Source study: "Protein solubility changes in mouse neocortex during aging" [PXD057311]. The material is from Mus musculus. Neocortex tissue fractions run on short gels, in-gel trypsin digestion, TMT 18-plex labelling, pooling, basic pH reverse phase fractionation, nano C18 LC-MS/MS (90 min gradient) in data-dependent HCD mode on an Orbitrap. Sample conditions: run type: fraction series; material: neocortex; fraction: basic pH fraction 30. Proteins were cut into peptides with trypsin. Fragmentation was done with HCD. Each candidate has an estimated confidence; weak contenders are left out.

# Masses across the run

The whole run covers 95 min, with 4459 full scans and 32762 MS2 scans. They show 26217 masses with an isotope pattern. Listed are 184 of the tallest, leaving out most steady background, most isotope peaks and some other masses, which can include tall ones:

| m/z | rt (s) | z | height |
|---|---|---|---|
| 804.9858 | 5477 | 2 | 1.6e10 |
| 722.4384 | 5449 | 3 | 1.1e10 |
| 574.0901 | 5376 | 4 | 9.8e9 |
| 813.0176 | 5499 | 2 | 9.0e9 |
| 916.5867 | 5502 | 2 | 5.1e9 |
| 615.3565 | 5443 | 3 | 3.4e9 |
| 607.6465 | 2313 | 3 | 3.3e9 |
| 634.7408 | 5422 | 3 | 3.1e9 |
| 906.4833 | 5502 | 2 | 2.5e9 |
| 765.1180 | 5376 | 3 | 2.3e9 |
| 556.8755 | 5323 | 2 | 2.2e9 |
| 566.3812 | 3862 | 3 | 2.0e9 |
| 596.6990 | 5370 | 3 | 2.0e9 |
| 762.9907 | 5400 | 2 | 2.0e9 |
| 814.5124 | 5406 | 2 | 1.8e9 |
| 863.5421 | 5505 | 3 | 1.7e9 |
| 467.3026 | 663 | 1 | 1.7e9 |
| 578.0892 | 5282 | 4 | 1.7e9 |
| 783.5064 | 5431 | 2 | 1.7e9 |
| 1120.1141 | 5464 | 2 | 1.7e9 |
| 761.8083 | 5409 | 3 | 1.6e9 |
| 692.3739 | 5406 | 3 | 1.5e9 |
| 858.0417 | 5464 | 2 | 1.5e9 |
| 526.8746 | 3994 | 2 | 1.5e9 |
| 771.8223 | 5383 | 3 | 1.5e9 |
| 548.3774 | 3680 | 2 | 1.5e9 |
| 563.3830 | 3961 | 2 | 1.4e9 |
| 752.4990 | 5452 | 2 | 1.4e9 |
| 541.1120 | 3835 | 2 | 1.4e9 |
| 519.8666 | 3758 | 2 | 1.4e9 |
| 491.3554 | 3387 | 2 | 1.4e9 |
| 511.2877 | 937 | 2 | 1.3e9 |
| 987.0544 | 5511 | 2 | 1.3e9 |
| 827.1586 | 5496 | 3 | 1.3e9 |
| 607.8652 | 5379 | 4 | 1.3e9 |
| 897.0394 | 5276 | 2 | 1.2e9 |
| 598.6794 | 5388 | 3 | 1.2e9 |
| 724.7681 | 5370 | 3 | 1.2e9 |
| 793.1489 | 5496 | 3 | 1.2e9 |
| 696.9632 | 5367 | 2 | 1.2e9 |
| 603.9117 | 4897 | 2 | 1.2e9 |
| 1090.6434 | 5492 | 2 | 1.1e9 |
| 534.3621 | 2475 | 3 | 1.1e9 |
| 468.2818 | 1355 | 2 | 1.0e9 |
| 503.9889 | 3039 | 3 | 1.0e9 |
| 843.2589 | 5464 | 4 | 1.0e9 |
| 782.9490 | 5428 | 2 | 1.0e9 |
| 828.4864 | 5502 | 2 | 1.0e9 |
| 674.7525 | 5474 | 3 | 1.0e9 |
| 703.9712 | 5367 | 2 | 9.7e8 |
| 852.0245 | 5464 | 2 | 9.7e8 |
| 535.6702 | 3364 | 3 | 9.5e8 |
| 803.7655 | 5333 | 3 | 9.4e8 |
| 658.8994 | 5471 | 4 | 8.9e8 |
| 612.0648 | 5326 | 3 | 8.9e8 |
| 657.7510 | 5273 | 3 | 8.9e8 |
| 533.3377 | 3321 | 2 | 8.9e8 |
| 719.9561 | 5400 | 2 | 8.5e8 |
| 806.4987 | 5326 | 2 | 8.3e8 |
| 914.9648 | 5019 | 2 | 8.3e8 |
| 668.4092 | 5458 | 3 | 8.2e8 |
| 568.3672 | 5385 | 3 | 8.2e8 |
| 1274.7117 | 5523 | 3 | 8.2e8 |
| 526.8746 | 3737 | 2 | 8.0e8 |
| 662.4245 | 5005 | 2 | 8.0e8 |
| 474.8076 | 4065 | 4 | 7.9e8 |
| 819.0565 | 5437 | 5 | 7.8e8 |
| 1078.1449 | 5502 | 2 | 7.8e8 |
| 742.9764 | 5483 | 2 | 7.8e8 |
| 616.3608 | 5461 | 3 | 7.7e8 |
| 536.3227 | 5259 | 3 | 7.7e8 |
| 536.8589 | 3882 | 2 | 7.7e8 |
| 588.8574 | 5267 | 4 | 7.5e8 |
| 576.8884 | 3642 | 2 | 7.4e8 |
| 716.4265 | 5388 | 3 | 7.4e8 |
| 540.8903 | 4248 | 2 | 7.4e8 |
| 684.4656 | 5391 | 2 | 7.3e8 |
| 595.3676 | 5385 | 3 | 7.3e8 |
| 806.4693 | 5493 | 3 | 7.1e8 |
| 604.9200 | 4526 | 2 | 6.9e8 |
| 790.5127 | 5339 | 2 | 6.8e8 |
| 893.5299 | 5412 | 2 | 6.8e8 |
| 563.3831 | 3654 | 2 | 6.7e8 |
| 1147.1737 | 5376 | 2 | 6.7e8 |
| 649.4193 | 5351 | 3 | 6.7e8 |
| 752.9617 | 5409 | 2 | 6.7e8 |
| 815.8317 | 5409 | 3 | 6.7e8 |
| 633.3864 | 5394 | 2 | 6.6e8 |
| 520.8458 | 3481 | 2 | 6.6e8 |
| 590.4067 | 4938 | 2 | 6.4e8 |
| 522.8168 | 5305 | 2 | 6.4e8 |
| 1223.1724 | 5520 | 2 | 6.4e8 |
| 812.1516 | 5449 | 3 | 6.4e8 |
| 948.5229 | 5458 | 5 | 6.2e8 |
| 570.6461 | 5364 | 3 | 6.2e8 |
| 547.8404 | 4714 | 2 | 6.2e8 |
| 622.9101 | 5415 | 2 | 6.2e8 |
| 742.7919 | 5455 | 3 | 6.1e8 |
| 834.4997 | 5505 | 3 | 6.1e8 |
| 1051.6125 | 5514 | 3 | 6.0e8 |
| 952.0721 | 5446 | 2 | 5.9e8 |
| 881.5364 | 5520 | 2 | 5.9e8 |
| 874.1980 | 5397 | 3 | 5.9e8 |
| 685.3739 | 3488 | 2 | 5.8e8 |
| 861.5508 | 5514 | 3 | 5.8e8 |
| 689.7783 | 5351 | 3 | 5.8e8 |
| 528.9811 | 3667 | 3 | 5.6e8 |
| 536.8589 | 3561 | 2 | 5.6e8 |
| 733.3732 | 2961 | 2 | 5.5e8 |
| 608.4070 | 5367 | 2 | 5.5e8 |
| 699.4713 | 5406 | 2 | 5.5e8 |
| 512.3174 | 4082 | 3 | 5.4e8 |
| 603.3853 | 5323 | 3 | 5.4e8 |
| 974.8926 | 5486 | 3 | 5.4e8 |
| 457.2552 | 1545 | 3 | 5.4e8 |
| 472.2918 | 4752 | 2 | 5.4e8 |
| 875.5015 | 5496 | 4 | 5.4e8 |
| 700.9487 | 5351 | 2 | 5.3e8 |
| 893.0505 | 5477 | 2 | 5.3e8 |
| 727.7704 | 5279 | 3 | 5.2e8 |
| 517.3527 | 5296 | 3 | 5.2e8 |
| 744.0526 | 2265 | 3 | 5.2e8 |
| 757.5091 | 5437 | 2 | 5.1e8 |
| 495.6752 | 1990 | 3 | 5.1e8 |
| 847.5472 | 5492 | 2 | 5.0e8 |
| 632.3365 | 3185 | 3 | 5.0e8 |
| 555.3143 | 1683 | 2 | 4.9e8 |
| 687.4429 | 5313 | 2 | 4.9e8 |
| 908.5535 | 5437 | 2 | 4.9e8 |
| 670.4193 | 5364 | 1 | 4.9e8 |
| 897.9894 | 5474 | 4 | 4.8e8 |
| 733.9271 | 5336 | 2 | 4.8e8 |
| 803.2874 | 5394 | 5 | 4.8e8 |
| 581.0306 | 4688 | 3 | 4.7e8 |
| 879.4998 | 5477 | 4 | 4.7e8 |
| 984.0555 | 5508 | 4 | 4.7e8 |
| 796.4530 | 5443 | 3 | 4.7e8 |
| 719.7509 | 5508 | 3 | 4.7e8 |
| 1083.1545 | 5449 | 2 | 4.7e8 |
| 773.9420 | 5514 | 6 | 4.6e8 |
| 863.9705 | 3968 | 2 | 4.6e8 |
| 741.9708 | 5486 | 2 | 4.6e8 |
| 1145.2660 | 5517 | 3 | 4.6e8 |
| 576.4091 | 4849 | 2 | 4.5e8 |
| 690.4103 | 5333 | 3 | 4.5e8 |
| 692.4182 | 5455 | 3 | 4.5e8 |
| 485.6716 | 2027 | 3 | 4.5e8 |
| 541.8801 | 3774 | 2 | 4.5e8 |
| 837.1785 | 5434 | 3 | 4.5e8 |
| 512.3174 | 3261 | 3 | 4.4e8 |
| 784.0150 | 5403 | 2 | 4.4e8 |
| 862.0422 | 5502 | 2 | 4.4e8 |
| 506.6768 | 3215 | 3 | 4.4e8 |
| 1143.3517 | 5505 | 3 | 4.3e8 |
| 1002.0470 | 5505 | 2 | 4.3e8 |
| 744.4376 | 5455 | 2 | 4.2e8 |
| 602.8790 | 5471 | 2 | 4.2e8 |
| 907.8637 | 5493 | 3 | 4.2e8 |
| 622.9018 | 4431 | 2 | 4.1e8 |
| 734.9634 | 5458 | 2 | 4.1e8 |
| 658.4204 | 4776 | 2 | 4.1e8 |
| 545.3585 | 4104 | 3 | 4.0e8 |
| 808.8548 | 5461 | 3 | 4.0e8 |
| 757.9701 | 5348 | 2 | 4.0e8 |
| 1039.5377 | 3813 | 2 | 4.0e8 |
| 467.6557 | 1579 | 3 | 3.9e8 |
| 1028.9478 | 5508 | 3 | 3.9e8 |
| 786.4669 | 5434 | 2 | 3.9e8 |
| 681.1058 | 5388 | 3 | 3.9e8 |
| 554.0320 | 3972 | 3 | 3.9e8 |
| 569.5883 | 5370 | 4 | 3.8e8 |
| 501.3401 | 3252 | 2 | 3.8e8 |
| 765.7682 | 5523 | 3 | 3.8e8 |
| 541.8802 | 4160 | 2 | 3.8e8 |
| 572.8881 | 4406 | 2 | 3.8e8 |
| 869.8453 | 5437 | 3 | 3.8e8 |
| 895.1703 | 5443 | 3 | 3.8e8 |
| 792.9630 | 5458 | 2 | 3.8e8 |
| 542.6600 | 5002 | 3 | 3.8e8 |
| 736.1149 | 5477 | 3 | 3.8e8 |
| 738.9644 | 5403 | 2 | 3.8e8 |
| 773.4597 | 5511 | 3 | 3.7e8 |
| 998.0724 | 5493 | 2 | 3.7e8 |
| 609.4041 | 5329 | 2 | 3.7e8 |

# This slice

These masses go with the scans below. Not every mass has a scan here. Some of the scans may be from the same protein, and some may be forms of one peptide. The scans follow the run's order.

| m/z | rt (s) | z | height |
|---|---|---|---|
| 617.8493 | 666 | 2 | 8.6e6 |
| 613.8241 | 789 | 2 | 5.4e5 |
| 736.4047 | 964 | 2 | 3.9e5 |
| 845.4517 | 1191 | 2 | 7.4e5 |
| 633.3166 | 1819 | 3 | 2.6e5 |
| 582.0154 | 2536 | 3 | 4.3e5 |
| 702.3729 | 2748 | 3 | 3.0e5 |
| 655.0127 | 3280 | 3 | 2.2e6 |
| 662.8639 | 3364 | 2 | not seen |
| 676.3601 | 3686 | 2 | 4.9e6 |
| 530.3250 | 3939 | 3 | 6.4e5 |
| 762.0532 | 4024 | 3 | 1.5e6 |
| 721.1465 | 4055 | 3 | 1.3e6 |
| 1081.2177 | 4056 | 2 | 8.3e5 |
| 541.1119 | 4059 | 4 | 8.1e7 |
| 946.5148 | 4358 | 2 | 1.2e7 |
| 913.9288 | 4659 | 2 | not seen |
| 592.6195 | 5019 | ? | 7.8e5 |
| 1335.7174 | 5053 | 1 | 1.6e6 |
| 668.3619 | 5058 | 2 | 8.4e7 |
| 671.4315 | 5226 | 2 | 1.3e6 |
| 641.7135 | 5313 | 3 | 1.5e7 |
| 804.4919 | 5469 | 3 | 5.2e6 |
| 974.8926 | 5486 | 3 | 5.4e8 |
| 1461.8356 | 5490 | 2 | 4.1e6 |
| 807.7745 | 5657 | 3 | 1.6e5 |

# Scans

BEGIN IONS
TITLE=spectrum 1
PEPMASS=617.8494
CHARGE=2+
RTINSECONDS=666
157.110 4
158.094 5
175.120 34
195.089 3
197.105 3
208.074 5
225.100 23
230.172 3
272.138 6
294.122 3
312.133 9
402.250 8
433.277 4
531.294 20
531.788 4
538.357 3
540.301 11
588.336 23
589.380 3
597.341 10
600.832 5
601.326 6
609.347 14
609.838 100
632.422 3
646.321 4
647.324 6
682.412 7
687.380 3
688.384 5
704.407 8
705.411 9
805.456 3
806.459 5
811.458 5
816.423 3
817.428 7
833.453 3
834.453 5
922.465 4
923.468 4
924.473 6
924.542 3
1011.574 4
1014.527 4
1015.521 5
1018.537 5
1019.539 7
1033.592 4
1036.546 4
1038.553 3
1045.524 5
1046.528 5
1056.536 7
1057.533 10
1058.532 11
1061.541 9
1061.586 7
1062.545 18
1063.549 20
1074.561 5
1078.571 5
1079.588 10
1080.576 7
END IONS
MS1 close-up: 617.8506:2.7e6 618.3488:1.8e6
Call: (tmtpro)-QRDELNR
Reliability: 95%
Competing matches: none found
Protein: Platelet-activating factor acetylhydrolase IB subunit beta (Pafah1b1, P63005)
Fragment assignments: 157.110 y1-H2O, 158.094 y1-NH3, 175.120 y1, 272.138 y2-NH3, 402.250 y3, 433.277 b1, 531.294 y4, 589.380 b2, 646.321 y5, 687.380 b3-NH3, 704.407 b3, 805.456 a4, 816.423 b4-NH3, 833.453 b4

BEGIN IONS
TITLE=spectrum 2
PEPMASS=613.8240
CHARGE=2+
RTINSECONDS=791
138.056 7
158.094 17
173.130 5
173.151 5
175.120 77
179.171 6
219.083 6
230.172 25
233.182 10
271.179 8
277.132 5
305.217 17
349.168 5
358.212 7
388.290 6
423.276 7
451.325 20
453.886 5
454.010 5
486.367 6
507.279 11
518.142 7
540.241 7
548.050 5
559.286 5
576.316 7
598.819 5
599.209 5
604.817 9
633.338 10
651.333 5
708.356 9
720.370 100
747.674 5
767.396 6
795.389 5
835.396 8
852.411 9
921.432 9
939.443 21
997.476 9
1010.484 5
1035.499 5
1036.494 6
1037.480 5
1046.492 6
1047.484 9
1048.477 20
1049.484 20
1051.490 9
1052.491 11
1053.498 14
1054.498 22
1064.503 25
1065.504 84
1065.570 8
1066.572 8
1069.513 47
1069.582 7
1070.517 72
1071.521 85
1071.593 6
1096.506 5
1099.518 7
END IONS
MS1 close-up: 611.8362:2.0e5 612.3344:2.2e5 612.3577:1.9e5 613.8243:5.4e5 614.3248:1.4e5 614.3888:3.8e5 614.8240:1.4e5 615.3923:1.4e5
Call: (tmtpro)-SDSGGSGSLR
Reliability: 99%
Competing matches: none found
Protein: F-BAR domain only protein 2 (Fcho2, Q3UQN2)
Fragment assignments: 158.094 y1-NH3, 175.120 y1, 271.179 y2-NH3, 305.217 intact tag, 358.212 y3-NH3, 507.279 b2, 559.286 y6-NH3, 576.316 y6, 604.817 parent-H2O²⁺, 633.338 y7, 651.333 b4, 708.356 b5, 720.370 y8, 767.396 a6, 795.389 b6, 835.396 y9, 852.411 b7, 921.432 b8-H2O, 939.443 b8

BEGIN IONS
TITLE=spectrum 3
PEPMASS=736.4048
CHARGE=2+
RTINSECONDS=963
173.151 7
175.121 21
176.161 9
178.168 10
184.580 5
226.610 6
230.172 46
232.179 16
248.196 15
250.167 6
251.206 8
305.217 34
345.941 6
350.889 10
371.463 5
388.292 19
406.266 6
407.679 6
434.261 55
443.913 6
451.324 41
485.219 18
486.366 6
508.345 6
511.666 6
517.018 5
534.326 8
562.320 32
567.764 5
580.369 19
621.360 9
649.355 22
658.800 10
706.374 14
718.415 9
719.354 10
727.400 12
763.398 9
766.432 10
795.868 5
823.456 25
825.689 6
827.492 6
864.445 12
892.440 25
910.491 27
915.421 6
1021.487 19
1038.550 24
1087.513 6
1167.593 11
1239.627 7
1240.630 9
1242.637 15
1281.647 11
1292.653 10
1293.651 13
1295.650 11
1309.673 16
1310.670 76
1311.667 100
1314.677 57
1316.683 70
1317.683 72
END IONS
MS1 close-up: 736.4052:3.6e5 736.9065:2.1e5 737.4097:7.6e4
Call: (tmtpro)-EQSGGEEK(tmtpro)
Reliability: 99%
Competing matches: none found
Protein: Sodium channel protein type 1 subunit alpha (Scn1a, A2APX8)
Fragment assignments: 305.217 intact tag, 406.266 a1, 434.261 b1, 451.324 y1, 534.326 a2, 562.320 b2, 580.369 y2, 621.360 a3, 649.355 b3, 706.374 b4, 727.400 parent-H2O²⁺, 763.398 b5, 766.432 y4, 823.456 y5, 864.445 a6, 892.440 b6, 910.491 y6, 1021.487 b7, 1038.550 y7

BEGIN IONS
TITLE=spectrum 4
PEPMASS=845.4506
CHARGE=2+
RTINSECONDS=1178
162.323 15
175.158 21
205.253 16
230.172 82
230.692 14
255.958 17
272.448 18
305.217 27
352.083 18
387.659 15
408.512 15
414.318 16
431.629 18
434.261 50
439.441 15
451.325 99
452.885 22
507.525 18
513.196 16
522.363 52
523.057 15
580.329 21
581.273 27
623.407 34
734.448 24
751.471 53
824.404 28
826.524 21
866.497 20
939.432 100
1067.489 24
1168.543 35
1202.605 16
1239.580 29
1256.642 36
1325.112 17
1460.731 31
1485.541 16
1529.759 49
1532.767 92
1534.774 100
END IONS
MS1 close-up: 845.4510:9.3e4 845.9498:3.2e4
Call: (tmtpro)-ESSSEDQTAK(tmtpro)
Reliability: 99%
Competing matches: none found
Protein: Protein PRRC2C (Prrc2c, Q3TLH4)
Fragment assignments: 305.217 intact tag, 434.261 b1, 451.325 y1, 522.363 y2, 580.329 a3, 623.407 y3, 734.448 y4-NH3, 751.471 y4, 824.404 b5, 866.497 y5, 939.432 b6, 1067.489 b7, 1168.543 b8, 1239.580 b9, 1256.642 y9

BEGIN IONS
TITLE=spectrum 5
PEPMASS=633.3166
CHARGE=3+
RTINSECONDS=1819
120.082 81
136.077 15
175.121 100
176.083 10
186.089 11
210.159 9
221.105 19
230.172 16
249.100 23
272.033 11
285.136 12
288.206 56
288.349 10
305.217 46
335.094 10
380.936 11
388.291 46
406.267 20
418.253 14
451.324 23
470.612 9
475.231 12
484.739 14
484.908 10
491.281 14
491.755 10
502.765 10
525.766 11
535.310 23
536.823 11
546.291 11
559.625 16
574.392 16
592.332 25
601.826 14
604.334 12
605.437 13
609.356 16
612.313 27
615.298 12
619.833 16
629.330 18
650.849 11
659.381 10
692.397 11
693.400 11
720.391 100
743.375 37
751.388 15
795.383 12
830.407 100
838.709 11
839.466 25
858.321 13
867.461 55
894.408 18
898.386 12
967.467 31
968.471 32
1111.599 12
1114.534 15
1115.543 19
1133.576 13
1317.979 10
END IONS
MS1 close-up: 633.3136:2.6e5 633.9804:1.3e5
Call: (tmtpro)-TEGQFHSNM(ox)EELR
Reliability: 90%
Competing matches: none found
Protein: Nesprin-1 (Syne1, Q6ZWR6)
Fragment assignments: 120.082 imm. F, 175.121 y1, 288.206 y2, 305.217 intact tag, 406.267 b1, 502.765 b6²⁺, 535.310 b2, 546.291 y4, 592.332 b3, 629.330 y5-CH4SO, 692.397 a4, 720.391 b4, 743.375 y6-CH4SO, 830.407 y7-CH4SO, 839.466 a5, 867.461 b5, 894.408 y7, 967.467 y8-CH4SO, 968.471 y8-CH4SO M+1, 1114.534 y9-CH4SO, 1115.543 y9-CH4SO M+1

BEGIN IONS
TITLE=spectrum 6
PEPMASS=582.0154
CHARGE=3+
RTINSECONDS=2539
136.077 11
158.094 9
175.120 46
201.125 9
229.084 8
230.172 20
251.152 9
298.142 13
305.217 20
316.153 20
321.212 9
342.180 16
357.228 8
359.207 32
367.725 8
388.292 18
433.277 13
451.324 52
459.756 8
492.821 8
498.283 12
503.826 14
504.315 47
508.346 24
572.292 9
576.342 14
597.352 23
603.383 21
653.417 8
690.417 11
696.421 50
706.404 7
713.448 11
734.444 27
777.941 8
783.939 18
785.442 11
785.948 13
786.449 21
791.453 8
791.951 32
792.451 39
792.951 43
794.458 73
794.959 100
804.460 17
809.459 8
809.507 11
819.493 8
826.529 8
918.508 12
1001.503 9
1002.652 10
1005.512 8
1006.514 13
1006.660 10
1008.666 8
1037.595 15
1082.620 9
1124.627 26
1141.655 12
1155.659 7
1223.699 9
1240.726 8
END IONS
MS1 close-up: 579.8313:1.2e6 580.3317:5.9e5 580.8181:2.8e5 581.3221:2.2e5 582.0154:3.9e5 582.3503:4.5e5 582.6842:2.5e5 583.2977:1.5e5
Call: (tmtpro)-GAAVSNNIVVRPSR
Reliability: 99%
Competing matches: none found
Protein: Neuronal cell adhesion molecule (Nrcam, Q810U4)
Fragment assignments: 158.094 y1-NH3, 175.120 y1, 305.217 intact tag, 342.180 y3-NH3, 357.228 y6²⁺, 359.207 y3, 433.277 b2, 498.283 y4-NH3, 504.315 b3, 576.342 parent-NH3³⁺, 597.352 y5-NH3, 603.383 b4, 690.417 b5, 696.421 y6-NH3, 713.448 y6, 786.449 b6-H2O, 804.460 b6, 809.507 y7-NH3, 826.529 y7, 918.508 b7, 1037.595 y9-NH3, 1124.627 y10-NH3, 1141.655 y10, 1223.699 y11-NH3, 1240.726 y11

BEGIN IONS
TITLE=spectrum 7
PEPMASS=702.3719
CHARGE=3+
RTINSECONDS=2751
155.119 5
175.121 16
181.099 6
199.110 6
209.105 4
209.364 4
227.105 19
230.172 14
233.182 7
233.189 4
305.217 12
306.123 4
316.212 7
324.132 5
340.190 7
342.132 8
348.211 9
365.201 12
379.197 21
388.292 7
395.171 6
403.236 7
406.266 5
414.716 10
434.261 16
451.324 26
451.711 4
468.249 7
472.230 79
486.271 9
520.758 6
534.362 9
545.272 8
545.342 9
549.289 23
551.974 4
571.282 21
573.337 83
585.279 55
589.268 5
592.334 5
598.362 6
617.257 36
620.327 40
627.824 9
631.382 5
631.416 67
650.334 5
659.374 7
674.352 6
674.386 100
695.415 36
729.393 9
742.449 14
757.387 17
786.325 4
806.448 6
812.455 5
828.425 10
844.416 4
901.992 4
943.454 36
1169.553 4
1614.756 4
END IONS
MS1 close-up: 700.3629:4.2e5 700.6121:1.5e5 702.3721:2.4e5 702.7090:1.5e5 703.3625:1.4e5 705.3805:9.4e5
Call: (tmtpro)-EDAHADPEIQPM(ox)K(tmtpro)
Reliability: 99%
Competing matches: none found
Protein: Neuronal cell adhesion molecule (Nrcam, Q810U4)
Fragment assignments: 199.110 internal PE-CO, 209.105 internal AH, 227.105 internal PE, 305.217 intact tag, 316.212 y3-CH4SO²⁺, 324.132 internal DAH, 340.190 internal PEI, 342.132 internal DPE, 348.211 y3²⁺, 379.197 b4²⁺, 395.171 internal DAHA, 406.266 a1, 414.716 b5²⁺, 434.261 b1, 451.324 y1, 468.249 internal PEIQ, 472.230 b6²⁺, 520.758 b7²⁺, 534.362 y2-CH4SO, 549.289 b2, 585.279 b8²⁺, 592.334 a3, 598.362 y2, 620.327 b3, 631.416 y3-CH4SO, 695.415 y3, 729.393 a4, 757.387 b4, 806.448 y4-NH3, 828.425 b5, 943.454 b6, 1169.553 b8

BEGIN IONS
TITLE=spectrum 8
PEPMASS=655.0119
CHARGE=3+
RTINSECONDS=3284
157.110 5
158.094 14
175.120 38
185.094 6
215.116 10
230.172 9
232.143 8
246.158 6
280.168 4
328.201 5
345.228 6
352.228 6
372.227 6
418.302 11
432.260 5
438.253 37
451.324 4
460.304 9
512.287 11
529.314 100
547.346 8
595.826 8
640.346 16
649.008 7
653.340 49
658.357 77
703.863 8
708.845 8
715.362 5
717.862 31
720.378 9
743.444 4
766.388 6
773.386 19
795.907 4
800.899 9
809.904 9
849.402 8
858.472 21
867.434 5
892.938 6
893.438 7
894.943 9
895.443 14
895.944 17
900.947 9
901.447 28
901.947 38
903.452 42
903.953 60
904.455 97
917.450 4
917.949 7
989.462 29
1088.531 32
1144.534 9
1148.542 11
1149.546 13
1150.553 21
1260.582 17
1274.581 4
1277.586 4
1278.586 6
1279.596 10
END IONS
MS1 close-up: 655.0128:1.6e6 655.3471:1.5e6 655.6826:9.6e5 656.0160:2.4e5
Call: (tmtpro)-LERGDVSEDEPSLGR
Reliability: 99%
Competing matches: none found
Protein: mRNA cap guanine-N(7) methyltransferase (Rnmt, Q9D0L8)
Fragment assignments: 157.110 y1-H2O, 158.094 y1-NH3, 175.120 y1, 185.094 internal PS, 215.116 y2-NH3, 232.143 y2, 328.201 y3-NH3, 345.228 y3, 352.228 b3²⁺, 372.227 b4-NH3²⁺, 418.302 b1, 432.260 y4, 438.253 b5²⁺, 512.287 y5-NH3, 529.314 y5, 547.346 b2, 595.826 b8²⁺, 640.346 y6-H2O, 649.008 parent-H2O³⁺, 653.340 b9²⁺, 658.357 y6, 708.845 y13²⁺, 717.862 b10²⁺, 743.444 b4-NH3, 766.388 b11²⁺, 773.386 y7, 800.899 b12-H2O²⁺, 809.904 b12²⁺, 858.472 b5-NH3, 989.462 y9, 1088.531 y10, 1260.582 y12

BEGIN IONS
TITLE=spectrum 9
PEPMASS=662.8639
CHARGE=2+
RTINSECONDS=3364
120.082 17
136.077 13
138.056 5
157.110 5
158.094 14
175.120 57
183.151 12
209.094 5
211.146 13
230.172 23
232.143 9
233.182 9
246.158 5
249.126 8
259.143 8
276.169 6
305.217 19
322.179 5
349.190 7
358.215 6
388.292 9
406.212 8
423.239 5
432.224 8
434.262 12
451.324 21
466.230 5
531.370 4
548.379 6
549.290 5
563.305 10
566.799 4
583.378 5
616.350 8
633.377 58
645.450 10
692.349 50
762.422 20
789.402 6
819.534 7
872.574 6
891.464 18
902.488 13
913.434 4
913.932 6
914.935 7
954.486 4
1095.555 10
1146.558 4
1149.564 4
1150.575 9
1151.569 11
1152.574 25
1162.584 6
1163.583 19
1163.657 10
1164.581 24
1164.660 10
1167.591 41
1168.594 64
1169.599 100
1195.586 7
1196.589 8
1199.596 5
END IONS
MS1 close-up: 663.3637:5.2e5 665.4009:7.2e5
Call: (tmtpro)-EEEPIFTR
Reliability: 99%
Competing matches: none found
Protein: Protein PRRC2C (Prrc2c, Q3TLH4)
Fragment assignments: 120.082 imm. F, 157.110 y1-H2O, 158.094 y1-NH3, 175.120 y1, 259.143 y2-NH3, 276.169 y2, 305.217 intact tag, 358.215 internal PIF, 406.212 y3-NH3, 423.239 y3, 434.262 b1, 563.305 b2, 616.350 y5-NH3, 633.377 y5, 692.349 b3, 762.422 y6, 789.402 b4, 891.464 y7, 902.488 b5

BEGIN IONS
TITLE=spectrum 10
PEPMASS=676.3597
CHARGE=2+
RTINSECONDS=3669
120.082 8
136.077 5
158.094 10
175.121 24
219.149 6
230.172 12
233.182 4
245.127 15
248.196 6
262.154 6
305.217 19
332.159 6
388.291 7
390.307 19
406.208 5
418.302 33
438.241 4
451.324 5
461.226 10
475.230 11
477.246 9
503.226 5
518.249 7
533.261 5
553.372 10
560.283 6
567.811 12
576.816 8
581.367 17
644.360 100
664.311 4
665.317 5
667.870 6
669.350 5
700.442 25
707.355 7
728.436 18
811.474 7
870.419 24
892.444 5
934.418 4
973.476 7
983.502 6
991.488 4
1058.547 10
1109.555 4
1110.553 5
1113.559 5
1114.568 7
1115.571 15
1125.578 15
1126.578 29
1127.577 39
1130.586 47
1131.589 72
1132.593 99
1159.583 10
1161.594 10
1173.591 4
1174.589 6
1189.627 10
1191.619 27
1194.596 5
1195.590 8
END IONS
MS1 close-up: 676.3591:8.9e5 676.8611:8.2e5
Call: (tmtpro)-IYFM(ox)AGSSR
Reliability: 99%
Competing matches: none found
Protein: Endoplasmin (Hsp90b1, P08113)
Fragment assignments: 120.082 imm. F, 136.077 imm. Y, 158.094 y1-NH3, 175.121 y1, 245.127 y2-NH3, 262.154 y2, 305.217 intact tag, 332.159 y3-NH3, 390.307 a1, 406.208 y4, 418.302 b1, 477.246 y5, 553.372 a2, 560.283 y6-CH4SO, 581.367 b2, 644.360 parent-CH4SO²⁺, 700.442 a3, 707.355 y7-CH4SO, 728.436 b3, 811.474 b4-CH4SO, 870.419 y8-CH4SO, 934.418 y8, 1159.583 b8-H2O

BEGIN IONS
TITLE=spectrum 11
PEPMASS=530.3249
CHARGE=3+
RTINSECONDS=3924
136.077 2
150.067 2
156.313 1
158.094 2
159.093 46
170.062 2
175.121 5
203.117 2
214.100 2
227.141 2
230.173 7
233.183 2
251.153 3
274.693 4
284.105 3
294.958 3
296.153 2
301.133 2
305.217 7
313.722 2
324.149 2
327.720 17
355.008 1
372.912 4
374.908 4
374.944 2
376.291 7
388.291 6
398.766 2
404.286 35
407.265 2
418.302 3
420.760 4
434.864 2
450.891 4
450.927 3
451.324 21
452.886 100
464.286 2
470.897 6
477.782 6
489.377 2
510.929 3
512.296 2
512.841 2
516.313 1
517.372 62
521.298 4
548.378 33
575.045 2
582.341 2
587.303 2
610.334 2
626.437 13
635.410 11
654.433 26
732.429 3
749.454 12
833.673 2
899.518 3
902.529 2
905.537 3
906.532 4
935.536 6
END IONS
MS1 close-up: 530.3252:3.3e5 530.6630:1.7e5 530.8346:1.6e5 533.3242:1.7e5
Call: (tmtpro)-VIHWNSPK(tmtpro)
Reliability: 99%
Competing matches: none found
Protein: Xylosyl- and glucuronyltransferase LARGE1 (Large1, Q9Z1M7) (or a close relative)
Fragment assignments: 159.093 imm. W, 251.153 internal IH, 274.693 y2²⁺, 296.153 internal HW-CO, 301.133 internal WN, 305.217 intact tag, 324.149 internal HW, 327.720 b3²⁺, 376.291 a1, 404.286 b1, 420.760 b4²⁺, 451.324 y1, 477.782 b5²⁺, 489.377 a2, 512.296 b6-H2O²⁺, 517.372 b2, 521.298 b6²⁺, 548.378 y2, 626.437 a3, 635.410 y3, 654.433 b3, 732.429 y4-NH3, 749.454 y4, 935.536 y5

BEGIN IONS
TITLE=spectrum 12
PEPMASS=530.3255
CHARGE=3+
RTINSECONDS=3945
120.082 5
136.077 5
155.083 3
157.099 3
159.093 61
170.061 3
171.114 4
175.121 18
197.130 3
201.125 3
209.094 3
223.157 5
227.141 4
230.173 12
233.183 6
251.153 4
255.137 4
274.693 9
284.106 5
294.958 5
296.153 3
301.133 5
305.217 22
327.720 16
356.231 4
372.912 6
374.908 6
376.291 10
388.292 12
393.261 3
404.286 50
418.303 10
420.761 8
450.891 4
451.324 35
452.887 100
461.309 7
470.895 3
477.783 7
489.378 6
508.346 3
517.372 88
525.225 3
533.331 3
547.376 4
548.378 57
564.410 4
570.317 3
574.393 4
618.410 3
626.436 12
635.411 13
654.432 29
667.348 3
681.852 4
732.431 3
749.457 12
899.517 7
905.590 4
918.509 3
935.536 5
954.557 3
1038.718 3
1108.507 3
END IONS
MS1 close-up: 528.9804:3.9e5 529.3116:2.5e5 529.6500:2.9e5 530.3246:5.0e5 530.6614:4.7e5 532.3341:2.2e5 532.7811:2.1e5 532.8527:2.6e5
The same precursor as scan 11 and at about the same time. The peaks in common include that scan's b4²⁺, b5²⁺, y1, y2, y2²⁺, y3, y4 and y5.
Call: (tmtpro)-VIHWNSPK(tmtpro)
Reliability: 99%
Competing matches: none found
Protein: Xylosyl- and glucuronyltransferase LARGE1 (Large1, Q9Z1M7) (or a close relative)
Fragment assignments: 159.093 imm. W, 223.157 internal IH-CO, 251.153 internal IH, 274.693 y2²⁺, 301.133 internal WN, 305.217 intact tag, 327.720 b3²⁺, 376.291 a1, 404.286 b1, 420.761 b4²⁺, 451.324 y1, 477.783 b5²⁺, 489.378 a2, 517.372 b2, 525.225 internal HWNS, 548.378 y2, 626.436 a3, 635.411 y3, 654.432 b3, 732.431 y4-NH3, 749.457 y4, 918.509 y5-NH3, 935.536 y5, 954.557 b5

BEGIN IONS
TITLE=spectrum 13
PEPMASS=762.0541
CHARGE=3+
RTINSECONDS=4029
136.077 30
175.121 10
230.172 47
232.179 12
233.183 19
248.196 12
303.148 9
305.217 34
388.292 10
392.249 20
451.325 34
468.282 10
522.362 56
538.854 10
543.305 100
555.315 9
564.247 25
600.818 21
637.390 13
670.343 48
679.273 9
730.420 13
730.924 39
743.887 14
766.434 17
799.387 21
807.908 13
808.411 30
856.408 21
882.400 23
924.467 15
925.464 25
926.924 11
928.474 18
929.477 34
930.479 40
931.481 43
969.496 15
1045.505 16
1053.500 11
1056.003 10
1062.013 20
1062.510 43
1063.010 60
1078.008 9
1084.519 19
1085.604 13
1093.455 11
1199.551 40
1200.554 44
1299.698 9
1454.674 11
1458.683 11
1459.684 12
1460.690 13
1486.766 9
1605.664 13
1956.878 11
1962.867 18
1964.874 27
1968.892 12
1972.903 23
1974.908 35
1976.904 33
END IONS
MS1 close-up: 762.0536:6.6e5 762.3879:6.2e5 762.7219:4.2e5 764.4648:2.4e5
Call: (tmtpro)-SYDEGLDDYREDAK(tmtpro)
Reliability: 99%
Competing matches: none found
Protein: Rho GTPase-activating protein 21 (Arhgap21, Q6DFV3)
Fragment assignments: 136.077 imm. Y, 305.217 intact tag, 392.249 b1, 451.325 y1, 522.362 y2, 543.305 y6²⁺, 555.315 b2, 564.247 internal DYRE, 600.818 y7²⁺, 637.390 y3, 670.343 b3, 766.434 y4, 799.387 b4, 807.908 y11²⁺, 856.408 b5, 969.496 b6, 1084.519 b7, 1085.604 y6, 1199.551 b8, 1200.554 b8 M+1

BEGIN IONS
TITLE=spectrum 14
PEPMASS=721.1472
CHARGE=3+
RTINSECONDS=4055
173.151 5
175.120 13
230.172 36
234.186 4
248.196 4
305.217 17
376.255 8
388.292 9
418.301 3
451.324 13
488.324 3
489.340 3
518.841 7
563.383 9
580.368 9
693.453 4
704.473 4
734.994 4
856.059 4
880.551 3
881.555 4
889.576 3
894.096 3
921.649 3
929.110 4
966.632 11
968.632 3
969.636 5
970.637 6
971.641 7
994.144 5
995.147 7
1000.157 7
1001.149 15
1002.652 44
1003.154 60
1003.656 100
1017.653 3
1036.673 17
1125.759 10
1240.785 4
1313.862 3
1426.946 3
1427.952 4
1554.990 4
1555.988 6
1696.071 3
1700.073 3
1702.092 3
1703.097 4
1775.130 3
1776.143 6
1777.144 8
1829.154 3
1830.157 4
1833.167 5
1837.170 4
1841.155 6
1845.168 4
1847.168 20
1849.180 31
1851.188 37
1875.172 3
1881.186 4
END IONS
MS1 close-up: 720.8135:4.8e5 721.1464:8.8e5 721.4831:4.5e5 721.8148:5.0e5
Call: (tmtpro)-ALK(tmtpro)DK(tmtpro)IEK(tmtpro)
Reliability: 90%
Competing matches: none found
Protein: Endoplasmin (Hsp90b1, P08113)
Fragment assignments: 305.217 intact tag, 376.255 b1, 451.324 y1, 489.340 b2, 518.841 b4²⁺, 563.383 y4²⁺, 580.368 y2, 693.453 y3, 734.994 b5²⁺, 856.059 b7²⁺, 921.649 b3, 1036.673 b4, 1125.759 y4, 1240.785 y5

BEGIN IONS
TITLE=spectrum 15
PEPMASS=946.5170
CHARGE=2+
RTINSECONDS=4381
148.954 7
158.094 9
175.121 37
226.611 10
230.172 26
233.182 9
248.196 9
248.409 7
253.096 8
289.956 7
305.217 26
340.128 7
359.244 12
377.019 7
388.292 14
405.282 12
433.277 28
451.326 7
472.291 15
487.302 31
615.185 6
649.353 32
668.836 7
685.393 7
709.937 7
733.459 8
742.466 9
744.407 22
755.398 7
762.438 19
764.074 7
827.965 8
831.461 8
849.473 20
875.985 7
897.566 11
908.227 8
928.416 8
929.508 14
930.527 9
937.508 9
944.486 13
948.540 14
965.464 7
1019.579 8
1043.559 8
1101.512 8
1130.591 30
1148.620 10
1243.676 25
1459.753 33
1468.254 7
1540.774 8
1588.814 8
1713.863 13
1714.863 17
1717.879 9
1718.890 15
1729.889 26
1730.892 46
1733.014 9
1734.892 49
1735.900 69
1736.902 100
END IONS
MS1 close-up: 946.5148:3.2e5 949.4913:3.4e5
Call: (tmtpro)-QSELSVAEQEQALR
Reliability: 99%
Competing matches: none found
Protein: Coiled-coil domain-containing protein 22 (Ccdc22, Q9JIG7)
Fragment assignments: 158.094 y1-NH3, 175.121 y1, 305.217 intact tag, 359.244 y3, 405.282 a1, 433.277 b1, 487.302 y4, 649.353 b3, 744.407 y6, 762.438 b4, 831.461 b5-H2O, 849.473 b5, 930.527 b6-H2O, 937.508 parent-H2O²⁺, 944.486 y8, 948.540 b6, 1019.579 b7, 1043.559 y9, 1130.591 y10, 1148.620 b8, 1243.676 y11, 1459.753 y13

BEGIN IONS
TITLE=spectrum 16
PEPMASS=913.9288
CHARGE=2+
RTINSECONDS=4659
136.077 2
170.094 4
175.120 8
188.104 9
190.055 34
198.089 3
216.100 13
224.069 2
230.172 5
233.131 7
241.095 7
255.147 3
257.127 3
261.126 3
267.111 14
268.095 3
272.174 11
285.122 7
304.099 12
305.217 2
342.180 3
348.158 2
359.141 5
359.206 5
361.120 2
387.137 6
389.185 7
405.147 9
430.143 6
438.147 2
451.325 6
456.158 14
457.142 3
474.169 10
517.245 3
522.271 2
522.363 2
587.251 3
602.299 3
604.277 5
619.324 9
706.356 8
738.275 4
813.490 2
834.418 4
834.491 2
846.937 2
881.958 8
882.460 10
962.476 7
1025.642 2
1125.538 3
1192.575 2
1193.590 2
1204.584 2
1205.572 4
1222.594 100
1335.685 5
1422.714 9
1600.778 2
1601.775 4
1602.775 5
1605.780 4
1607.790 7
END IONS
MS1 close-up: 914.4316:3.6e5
Call: (ac)-M(ox)NTSIPYQQSPYSPR
Reliability: 99%
Competing matches: none found
Protein: Actin-binding LIM protein 3 (Ablim3, Q69ZX8)
Fragment assignments: 136.077 imm. Y, 175.120 y1, 188.104 internal NT-CO, 190.055 b1, 198.089 internal NT-H2O, 216.100 internal NT, 233.131 internal PY-CO, 255.147 y2-NH3, 257.127 internal QQ, 261.126 internal PY, 272.174 y2, 304.099 b2, 342.180 y3-NH3, 348.158 internal SPY, 359.206 y3, 387.137 b3-H2O, 389.185 internal PYQ, 405.147 b3, 474.169 b4-H2O, 517.245 internal PYQQ, 522.271 y4, 587.251 b5-H2O, 602.299 y5-NH3, 604.277 internal PYQQS, 619.324 y5, 706.356 y6, 834.418 y7, 962.476 y8, 1125.538 y9, 1204.584 y10-H2O, 1205.572 y10-NH3, 1222.594 y10, 1335.685 y11, 1422.714 y12

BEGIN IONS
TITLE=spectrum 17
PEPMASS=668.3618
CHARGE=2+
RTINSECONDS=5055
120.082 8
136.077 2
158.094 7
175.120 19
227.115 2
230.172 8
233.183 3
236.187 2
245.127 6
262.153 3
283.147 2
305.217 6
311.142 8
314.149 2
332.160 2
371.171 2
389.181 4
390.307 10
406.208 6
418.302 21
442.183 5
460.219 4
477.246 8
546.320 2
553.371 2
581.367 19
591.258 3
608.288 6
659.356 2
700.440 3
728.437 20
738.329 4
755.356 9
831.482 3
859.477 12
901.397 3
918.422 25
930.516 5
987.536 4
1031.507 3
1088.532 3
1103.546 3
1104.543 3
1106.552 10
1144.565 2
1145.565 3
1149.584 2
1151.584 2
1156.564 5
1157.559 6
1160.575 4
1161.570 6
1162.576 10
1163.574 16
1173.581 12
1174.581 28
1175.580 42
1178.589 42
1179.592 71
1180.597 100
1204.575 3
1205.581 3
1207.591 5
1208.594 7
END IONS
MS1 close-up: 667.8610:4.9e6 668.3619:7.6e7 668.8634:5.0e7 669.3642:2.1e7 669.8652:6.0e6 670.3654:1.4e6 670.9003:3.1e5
Against scan 10, the neutral mass is about 16.00 Da lighter. The peaks in common include scan 10's b1, b2, b3, y1, y2, y4 and y5. Moved by the same mass: that scan's y8 to 918.422.
Call: (tmtpro)-IYFMAGSSR
Reliability: 99%
Competing matches: none found
Protein: Endoplasmin (Hsp90b1, P08113)
Fragment assignments: 120.082 imm. F, 136.077 imm. Y, 158.094 y1-NH3, 175.120 y1, 245.127 y2-NH3, 262.153 y2, 305.217 intact tag, 332.160 y3-NH3, 389.181 y4-NH3, 390.307 a1, 406.208 y4, 418.302 b1, 442.183 internal YFM, 460.219 y5-NH3, 477.246 y5, 553.371 a2, 581.367 b2, 591.258 y6-NH3, 608.288 y6, 659.356 parent-H2O²⁺, 700.440 a3, 728.437 b3, 738.329 y7-NH3, 755.356 y7, 831.482 a4, 859.477 b4, 901.397 y8-NH3, 918.422 y8, 930.516 b5, 987.536 b6

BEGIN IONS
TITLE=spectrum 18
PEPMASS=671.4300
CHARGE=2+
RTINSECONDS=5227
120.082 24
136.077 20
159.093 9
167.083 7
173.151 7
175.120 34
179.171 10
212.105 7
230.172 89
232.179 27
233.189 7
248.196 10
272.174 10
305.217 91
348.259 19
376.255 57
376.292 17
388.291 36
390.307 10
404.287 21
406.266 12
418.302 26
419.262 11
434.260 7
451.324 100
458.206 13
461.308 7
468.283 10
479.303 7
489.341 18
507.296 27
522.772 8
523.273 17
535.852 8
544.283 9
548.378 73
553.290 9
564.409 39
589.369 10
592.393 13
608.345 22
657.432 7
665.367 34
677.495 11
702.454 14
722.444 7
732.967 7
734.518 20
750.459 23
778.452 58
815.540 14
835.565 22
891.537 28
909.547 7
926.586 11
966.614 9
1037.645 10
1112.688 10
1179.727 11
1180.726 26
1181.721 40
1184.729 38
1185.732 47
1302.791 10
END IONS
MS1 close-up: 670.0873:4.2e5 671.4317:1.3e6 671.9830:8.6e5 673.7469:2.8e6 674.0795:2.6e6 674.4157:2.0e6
Call: (tmtpro)-AMTGLIK(tmtpro)
Reliability: 99%
Competing matches: none found
Protein: Nesprin-1 (Syne1, Q6ZWR6)
Fragment assignments: 305.217 intact tag, 348.259 a1, 376.255 b1, 451.324 y1, 479.303 a2, 507.296 b2, 564.409 y2, 608.345 b3, 665.367 b4, 677.495 y3, 734.518 y4, 750.459 a5, 778.452 b5, 835.565 y5, 891.537 b6, 966.614 y6

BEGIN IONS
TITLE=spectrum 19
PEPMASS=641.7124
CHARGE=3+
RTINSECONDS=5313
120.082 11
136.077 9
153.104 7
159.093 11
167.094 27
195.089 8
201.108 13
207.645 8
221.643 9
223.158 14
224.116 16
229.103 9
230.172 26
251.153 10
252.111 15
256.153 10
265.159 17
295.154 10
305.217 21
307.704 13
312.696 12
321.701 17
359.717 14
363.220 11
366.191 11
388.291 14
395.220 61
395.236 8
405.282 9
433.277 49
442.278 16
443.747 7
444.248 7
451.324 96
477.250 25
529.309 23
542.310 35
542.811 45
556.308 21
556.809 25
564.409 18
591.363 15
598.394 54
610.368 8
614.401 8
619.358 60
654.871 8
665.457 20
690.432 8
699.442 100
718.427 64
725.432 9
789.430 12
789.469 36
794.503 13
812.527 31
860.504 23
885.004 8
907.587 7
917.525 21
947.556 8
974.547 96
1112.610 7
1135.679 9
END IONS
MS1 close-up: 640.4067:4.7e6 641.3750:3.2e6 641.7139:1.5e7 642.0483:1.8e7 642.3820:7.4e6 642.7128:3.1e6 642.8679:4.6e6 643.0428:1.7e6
Call: (tmtpro)-QWVAAGGHITFK(tmtpro)
Reliability: 99%
Competing matches: none found
Protein: RNA-binding protein 12 (Rbm12, Q8R4X3)
Fragment assignments: 120.082 imm. F, 159.093 imm. W, 167.094 internal GH-CO, 195.089 internal GH, 223.158 internal HI-CO, 251.153 internal HI, 252.111 internal GGH, 305.217 intact tag, 405.282 a1, 433.277 b1, 451.324 y1, 556.308 b8²⁺, 556.809 b8²⁺ M+1, 591.363 a2, 598.394 y2, 619.358 b2, 690.432 a3, 699.442 y3, 718.427 b3, 789.469 b4, 812.527 y4, 860.504 b5, 917.525 b6, 974.547 b7

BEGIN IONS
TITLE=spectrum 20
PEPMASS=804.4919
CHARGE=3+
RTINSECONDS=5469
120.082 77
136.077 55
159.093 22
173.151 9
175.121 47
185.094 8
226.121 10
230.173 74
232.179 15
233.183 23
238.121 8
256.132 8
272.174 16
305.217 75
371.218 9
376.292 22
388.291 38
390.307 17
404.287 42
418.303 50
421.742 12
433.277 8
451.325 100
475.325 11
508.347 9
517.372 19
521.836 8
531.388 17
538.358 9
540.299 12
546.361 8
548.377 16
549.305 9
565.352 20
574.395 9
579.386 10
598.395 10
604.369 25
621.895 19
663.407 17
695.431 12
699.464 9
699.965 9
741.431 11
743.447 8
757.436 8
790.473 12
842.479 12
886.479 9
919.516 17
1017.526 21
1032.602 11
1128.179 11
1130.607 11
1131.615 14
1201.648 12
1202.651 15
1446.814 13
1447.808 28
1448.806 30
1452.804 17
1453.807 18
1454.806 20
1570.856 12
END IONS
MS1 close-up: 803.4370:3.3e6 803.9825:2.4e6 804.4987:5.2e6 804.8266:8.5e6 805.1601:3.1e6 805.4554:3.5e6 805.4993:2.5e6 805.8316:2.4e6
Call: (tmtpro)-VLGTDELYGYLK(tmtpro)K(tmtpro)
Reliability: 99%
Competing matches: none found
Protein: Casein kinase II subunit alpha' (Csnk2a2, O54833)
Fragment assignments: 136.077 imm. Y, 305.217 intact tag, 376.292 a1, 404.287 b1, 451.325 y1, 517.372 b2, 574.395 b3, 790.473 b5, 919.516 b6, 1032.602 b7

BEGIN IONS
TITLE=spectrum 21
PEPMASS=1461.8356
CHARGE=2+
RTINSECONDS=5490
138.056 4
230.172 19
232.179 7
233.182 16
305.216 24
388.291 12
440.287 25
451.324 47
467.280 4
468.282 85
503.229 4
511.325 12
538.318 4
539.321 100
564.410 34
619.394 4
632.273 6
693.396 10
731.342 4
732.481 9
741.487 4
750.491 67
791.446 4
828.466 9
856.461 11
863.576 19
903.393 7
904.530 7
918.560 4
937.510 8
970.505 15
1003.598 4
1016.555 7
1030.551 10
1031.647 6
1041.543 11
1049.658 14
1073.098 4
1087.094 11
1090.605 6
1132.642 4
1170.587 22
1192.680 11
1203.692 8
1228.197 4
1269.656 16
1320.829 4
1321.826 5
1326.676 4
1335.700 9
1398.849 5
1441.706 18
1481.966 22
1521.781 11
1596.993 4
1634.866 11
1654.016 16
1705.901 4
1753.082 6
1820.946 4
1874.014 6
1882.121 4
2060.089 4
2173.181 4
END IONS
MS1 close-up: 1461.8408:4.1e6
Call: (tmtpro)-YAPGYNAEVGDK(tmtpro)WIWLK(tmtpro)
Reliability: 99%
Competing matches: none found
Protein: NADH dehydrogenase [ubiquinone] 1 alpha subcomplex subunit 10, mitochondrial (Ndufa10, Q99LC3)
Fragment assignments: 305.216 intact tag, 440.287 a1, 451.324 y1, 468.282 b1, 503.229 internal PGYNA, 511.325 a2, 539.321 b2, 564.410 y2, 619.394 internal K(tmtpro)W, 632.273 internal PGYNAE, 693.396 b4, 732.481 y3-H2O, 750.491 y3, 791.446 internal GDK(tmtpro)W, 828.466 a5, 856.461 b5, 863.576 y4, 918.560 internal K(tmtpro)WIW, 937.510 b12²⁺, 970.505 b6, 1030.551 b13²⁺, 1041.543 b7, 1049.658 y5, 1087.094 b14²⁺, 1170.587 b8, 1192.680 y15²⁺, 1228.197 y16²⁺, 1269.656 b9, 1326.676 b10, 1441.706 b11, 1481.966 y6, 1596.993 y7, 1654.016 y8, 1753.082 y9, 1874.014 b12, 1882.121 y10, 2060.089 b13, 2173.181 b14

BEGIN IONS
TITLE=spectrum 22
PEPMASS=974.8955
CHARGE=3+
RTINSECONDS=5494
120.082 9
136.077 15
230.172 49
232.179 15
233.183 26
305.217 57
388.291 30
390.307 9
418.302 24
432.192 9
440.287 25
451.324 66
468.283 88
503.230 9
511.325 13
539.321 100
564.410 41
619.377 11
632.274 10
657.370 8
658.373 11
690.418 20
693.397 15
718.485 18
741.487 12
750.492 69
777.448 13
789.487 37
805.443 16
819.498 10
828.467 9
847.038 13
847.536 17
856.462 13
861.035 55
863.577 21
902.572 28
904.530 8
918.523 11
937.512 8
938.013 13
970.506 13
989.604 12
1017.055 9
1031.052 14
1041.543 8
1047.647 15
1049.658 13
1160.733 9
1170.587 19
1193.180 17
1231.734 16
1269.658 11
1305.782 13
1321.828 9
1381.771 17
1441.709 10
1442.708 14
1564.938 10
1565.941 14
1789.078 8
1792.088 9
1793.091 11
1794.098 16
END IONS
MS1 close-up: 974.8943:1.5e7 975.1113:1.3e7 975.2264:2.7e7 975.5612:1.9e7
Same neutral mass as scan 21, in a different charge state and at about the same time. Shared peaks include scan 21's b9, b11, b12²⁺, y1, y2, y3, y4 and y5.
Call: (tmtpro)-YAPGYNAEVGDK(tmtpro)WIWLK(tmtpro)
Reliability: 99%
Competing matches: none found
Protein: NADH dehydrogenase [ubiquinone] 1 alpha subcomplex subunit 10, mitochondrial (Ndufa10, Q99LC3)
Fragment assignments: 136.077 imm. Y, 305.217 intact tag, 432.192 internal PGYN, 440.287 a1, 451.324 y1, 468.283 b1, 503.230 internal PGYNA, 511.325 a2, 539.321 b2, 564.410 y2, 632.274 internal PGYNAE, 693.397 b4, 741.487 y6²⁺, 750.492 y3, 828.467 a5, 856.462 b5, 863.577 y4, 937.512 b12²⁺, 938.013 b12²⁺ M+1, 970.506 b6, 1041.543 b7, 1049.658 y5, 1170.587 b8, 1269.658 b9, 1441.709 b11, 1442.708 b11 M+1

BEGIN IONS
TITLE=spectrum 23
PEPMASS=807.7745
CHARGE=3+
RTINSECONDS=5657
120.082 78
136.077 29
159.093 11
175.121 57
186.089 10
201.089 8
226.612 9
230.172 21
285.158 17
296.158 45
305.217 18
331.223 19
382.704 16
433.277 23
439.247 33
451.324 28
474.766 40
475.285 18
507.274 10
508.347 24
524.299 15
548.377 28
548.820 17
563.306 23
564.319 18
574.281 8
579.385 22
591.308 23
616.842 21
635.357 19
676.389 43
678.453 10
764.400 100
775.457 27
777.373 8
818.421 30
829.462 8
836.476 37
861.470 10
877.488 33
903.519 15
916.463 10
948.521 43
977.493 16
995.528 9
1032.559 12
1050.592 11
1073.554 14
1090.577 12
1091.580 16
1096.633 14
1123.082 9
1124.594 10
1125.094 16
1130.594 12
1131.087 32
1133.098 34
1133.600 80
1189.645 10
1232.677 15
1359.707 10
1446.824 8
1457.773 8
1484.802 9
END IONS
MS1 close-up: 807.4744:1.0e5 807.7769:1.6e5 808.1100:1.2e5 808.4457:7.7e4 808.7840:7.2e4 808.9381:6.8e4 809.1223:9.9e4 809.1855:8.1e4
Call: (tmtpro)-QMAEIAVNAVLTVADMERR
Reliability: 99%
Competing matches: none found
Protein: T-complex protein 1 subunit epsilon (Cct5, P80316)
Fragment assignments: 175.121 y1, 285.158 internal AVN, 296.158 y4²⁺, 305.217 intact tag, 331.223 y2, 433.277 b1, 564.319 b2, 574.281 y4-NH3, 591.308 y4, 635.357 b3, 764.400 b4, 777.373 y6, 829.462 y15²⁺, 877.488 b5, 948.521 b6, 977.493 y8, 1073.554 y9-NH3, 1090.577 y9, 1091.580 y9 M+1, 1189.645 y10, 1232.677 b9

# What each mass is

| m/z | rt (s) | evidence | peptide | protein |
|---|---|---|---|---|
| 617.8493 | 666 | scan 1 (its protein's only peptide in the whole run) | (tmtpro)-QRDELNR | Pafah1b1 (rests on one peptide) |
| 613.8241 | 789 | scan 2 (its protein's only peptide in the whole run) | (tmtpro)-SDSGGSGSLR | Fcho2 (rests on one peptide) |
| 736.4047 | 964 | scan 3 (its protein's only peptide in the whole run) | (tmtpro)-EQSGGEEK(tmtpro) | Scn1a (rests on one peptide) |
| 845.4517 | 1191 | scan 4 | (tmtpro)-ESSSEDQTAK(tmtpro) | Prrc2c |
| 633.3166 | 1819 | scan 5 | (tmtpro)-TEGQFHSNM(ox)EELR | Syne1 |
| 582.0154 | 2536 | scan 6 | (tmtpro)-GAAVSNNIVVRPSR | Nrcam |
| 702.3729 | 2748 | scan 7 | (tmtpro)-EDAHADPEIQPM(ox)K(tmtpro) | Nrcam |
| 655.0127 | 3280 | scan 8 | (tmtpro)-LERGDVSEDEPSLGR | Rnmt |
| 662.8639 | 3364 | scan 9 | (tmtpro)-EEEPIFTR | Prrc2c |
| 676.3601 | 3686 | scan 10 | (tmtpro)-IYFM(ox)AGSSR | Hsp90b1 |
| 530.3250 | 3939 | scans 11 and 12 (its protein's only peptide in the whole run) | (tmtpro)-VIHWNSPK(tmtpro) | Large1 (or a close relative) (rests on one peptide) |
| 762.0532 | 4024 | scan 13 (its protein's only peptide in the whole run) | (tmtpro)-SYDEGLDDYREDAK(tmtpro) | Arhgap21 (rests on one peptide) |
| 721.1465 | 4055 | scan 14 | (tmtpro)-ALK(tmtpro)DK(tmtpro)IEK(tmtpro) | Hsp90b1 |
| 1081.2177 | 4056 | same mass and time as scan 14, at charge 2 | (tmtpro)-ALK(tmtpro)DK(tmtpro)IEK(tmtpro) | Hsp90b1 |
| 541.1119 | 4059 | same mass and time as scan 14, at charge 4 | (tmtpro)-ALK(tmtpro)DK(tmtpro)IEK(tmtpro) | Hsp90b1 |
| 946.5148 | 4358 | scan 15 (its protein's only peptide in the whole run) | (tmtpro)-QSELSVAEQEQALR | Ccdc22 (rests on one peptide) |
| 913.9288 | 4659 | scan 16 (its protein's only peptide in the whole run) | (ac)-M(ox)NTSIPYQQSPYSPR | Ablim3 (rests on one peptide) |
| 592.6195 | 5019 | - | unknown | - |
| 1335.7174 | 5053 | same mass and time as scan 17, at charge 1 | (tmtpro)-IYFMAGSSR | Hsp90b1 |
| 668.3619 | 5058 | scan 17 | (tmtpro)-IYFMAGSSR | Hsp90b1 |
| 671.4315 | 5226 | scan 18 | (tmtpro)-AMTGLIK(tmtpro) | Syne1 |
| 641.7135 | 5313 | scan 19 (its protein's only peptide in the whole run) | (tmtpro)-QWVAAGGHITFK(tmtpro) | Rbm12 (rests on one peptide) |
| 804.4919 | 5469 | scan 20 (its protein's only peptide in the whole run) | (tmtpro)-VLGTDELYGYLK(tmtpro)K(tmtpro) | Csnk2a2 (rests on one peptide) |
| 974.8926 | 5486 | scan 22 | (tmtpro)-YAPGYNAEVGDK(tmtpro)WIWLK(tmtpro) | Ndufa10 |
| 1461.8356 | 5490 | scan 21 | (tmtpro)-YAPGYNAEVGDK(tmtpro)WIWLK(tmtpro) | Ndufa10 |
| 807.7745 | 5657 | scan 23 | (tmtpro)-QMAEIAVNAVLTVADMERR | Cct5 |

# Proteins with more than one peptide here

- Scans 4 and 9: 2 peptides of Protein PRRC2C (Prrc2c, Q3TLH4). These scans cover residues 348-357 and 600-607 of its 2846 residues.
- Scans 5 and 18: 2 peptides of Nesprin-1 (Syne1, Q6ZWR6). These scans cover residues 2379-2385 and 5039-5051 of its 8799 residues.
- Scans 6 and 7: 2 peptides of Neuronal cell adhesion molecule (Nrcam, Q810U4). These scans cover residues 124-137 and 1156-1168 of its 1256 residues.
- Scans 10, 14 and 17: 2 peptides of Endoplasmin (Hsp90b1, P08113). These scans cover residues 538-546 and 626-633 of its 802 residues.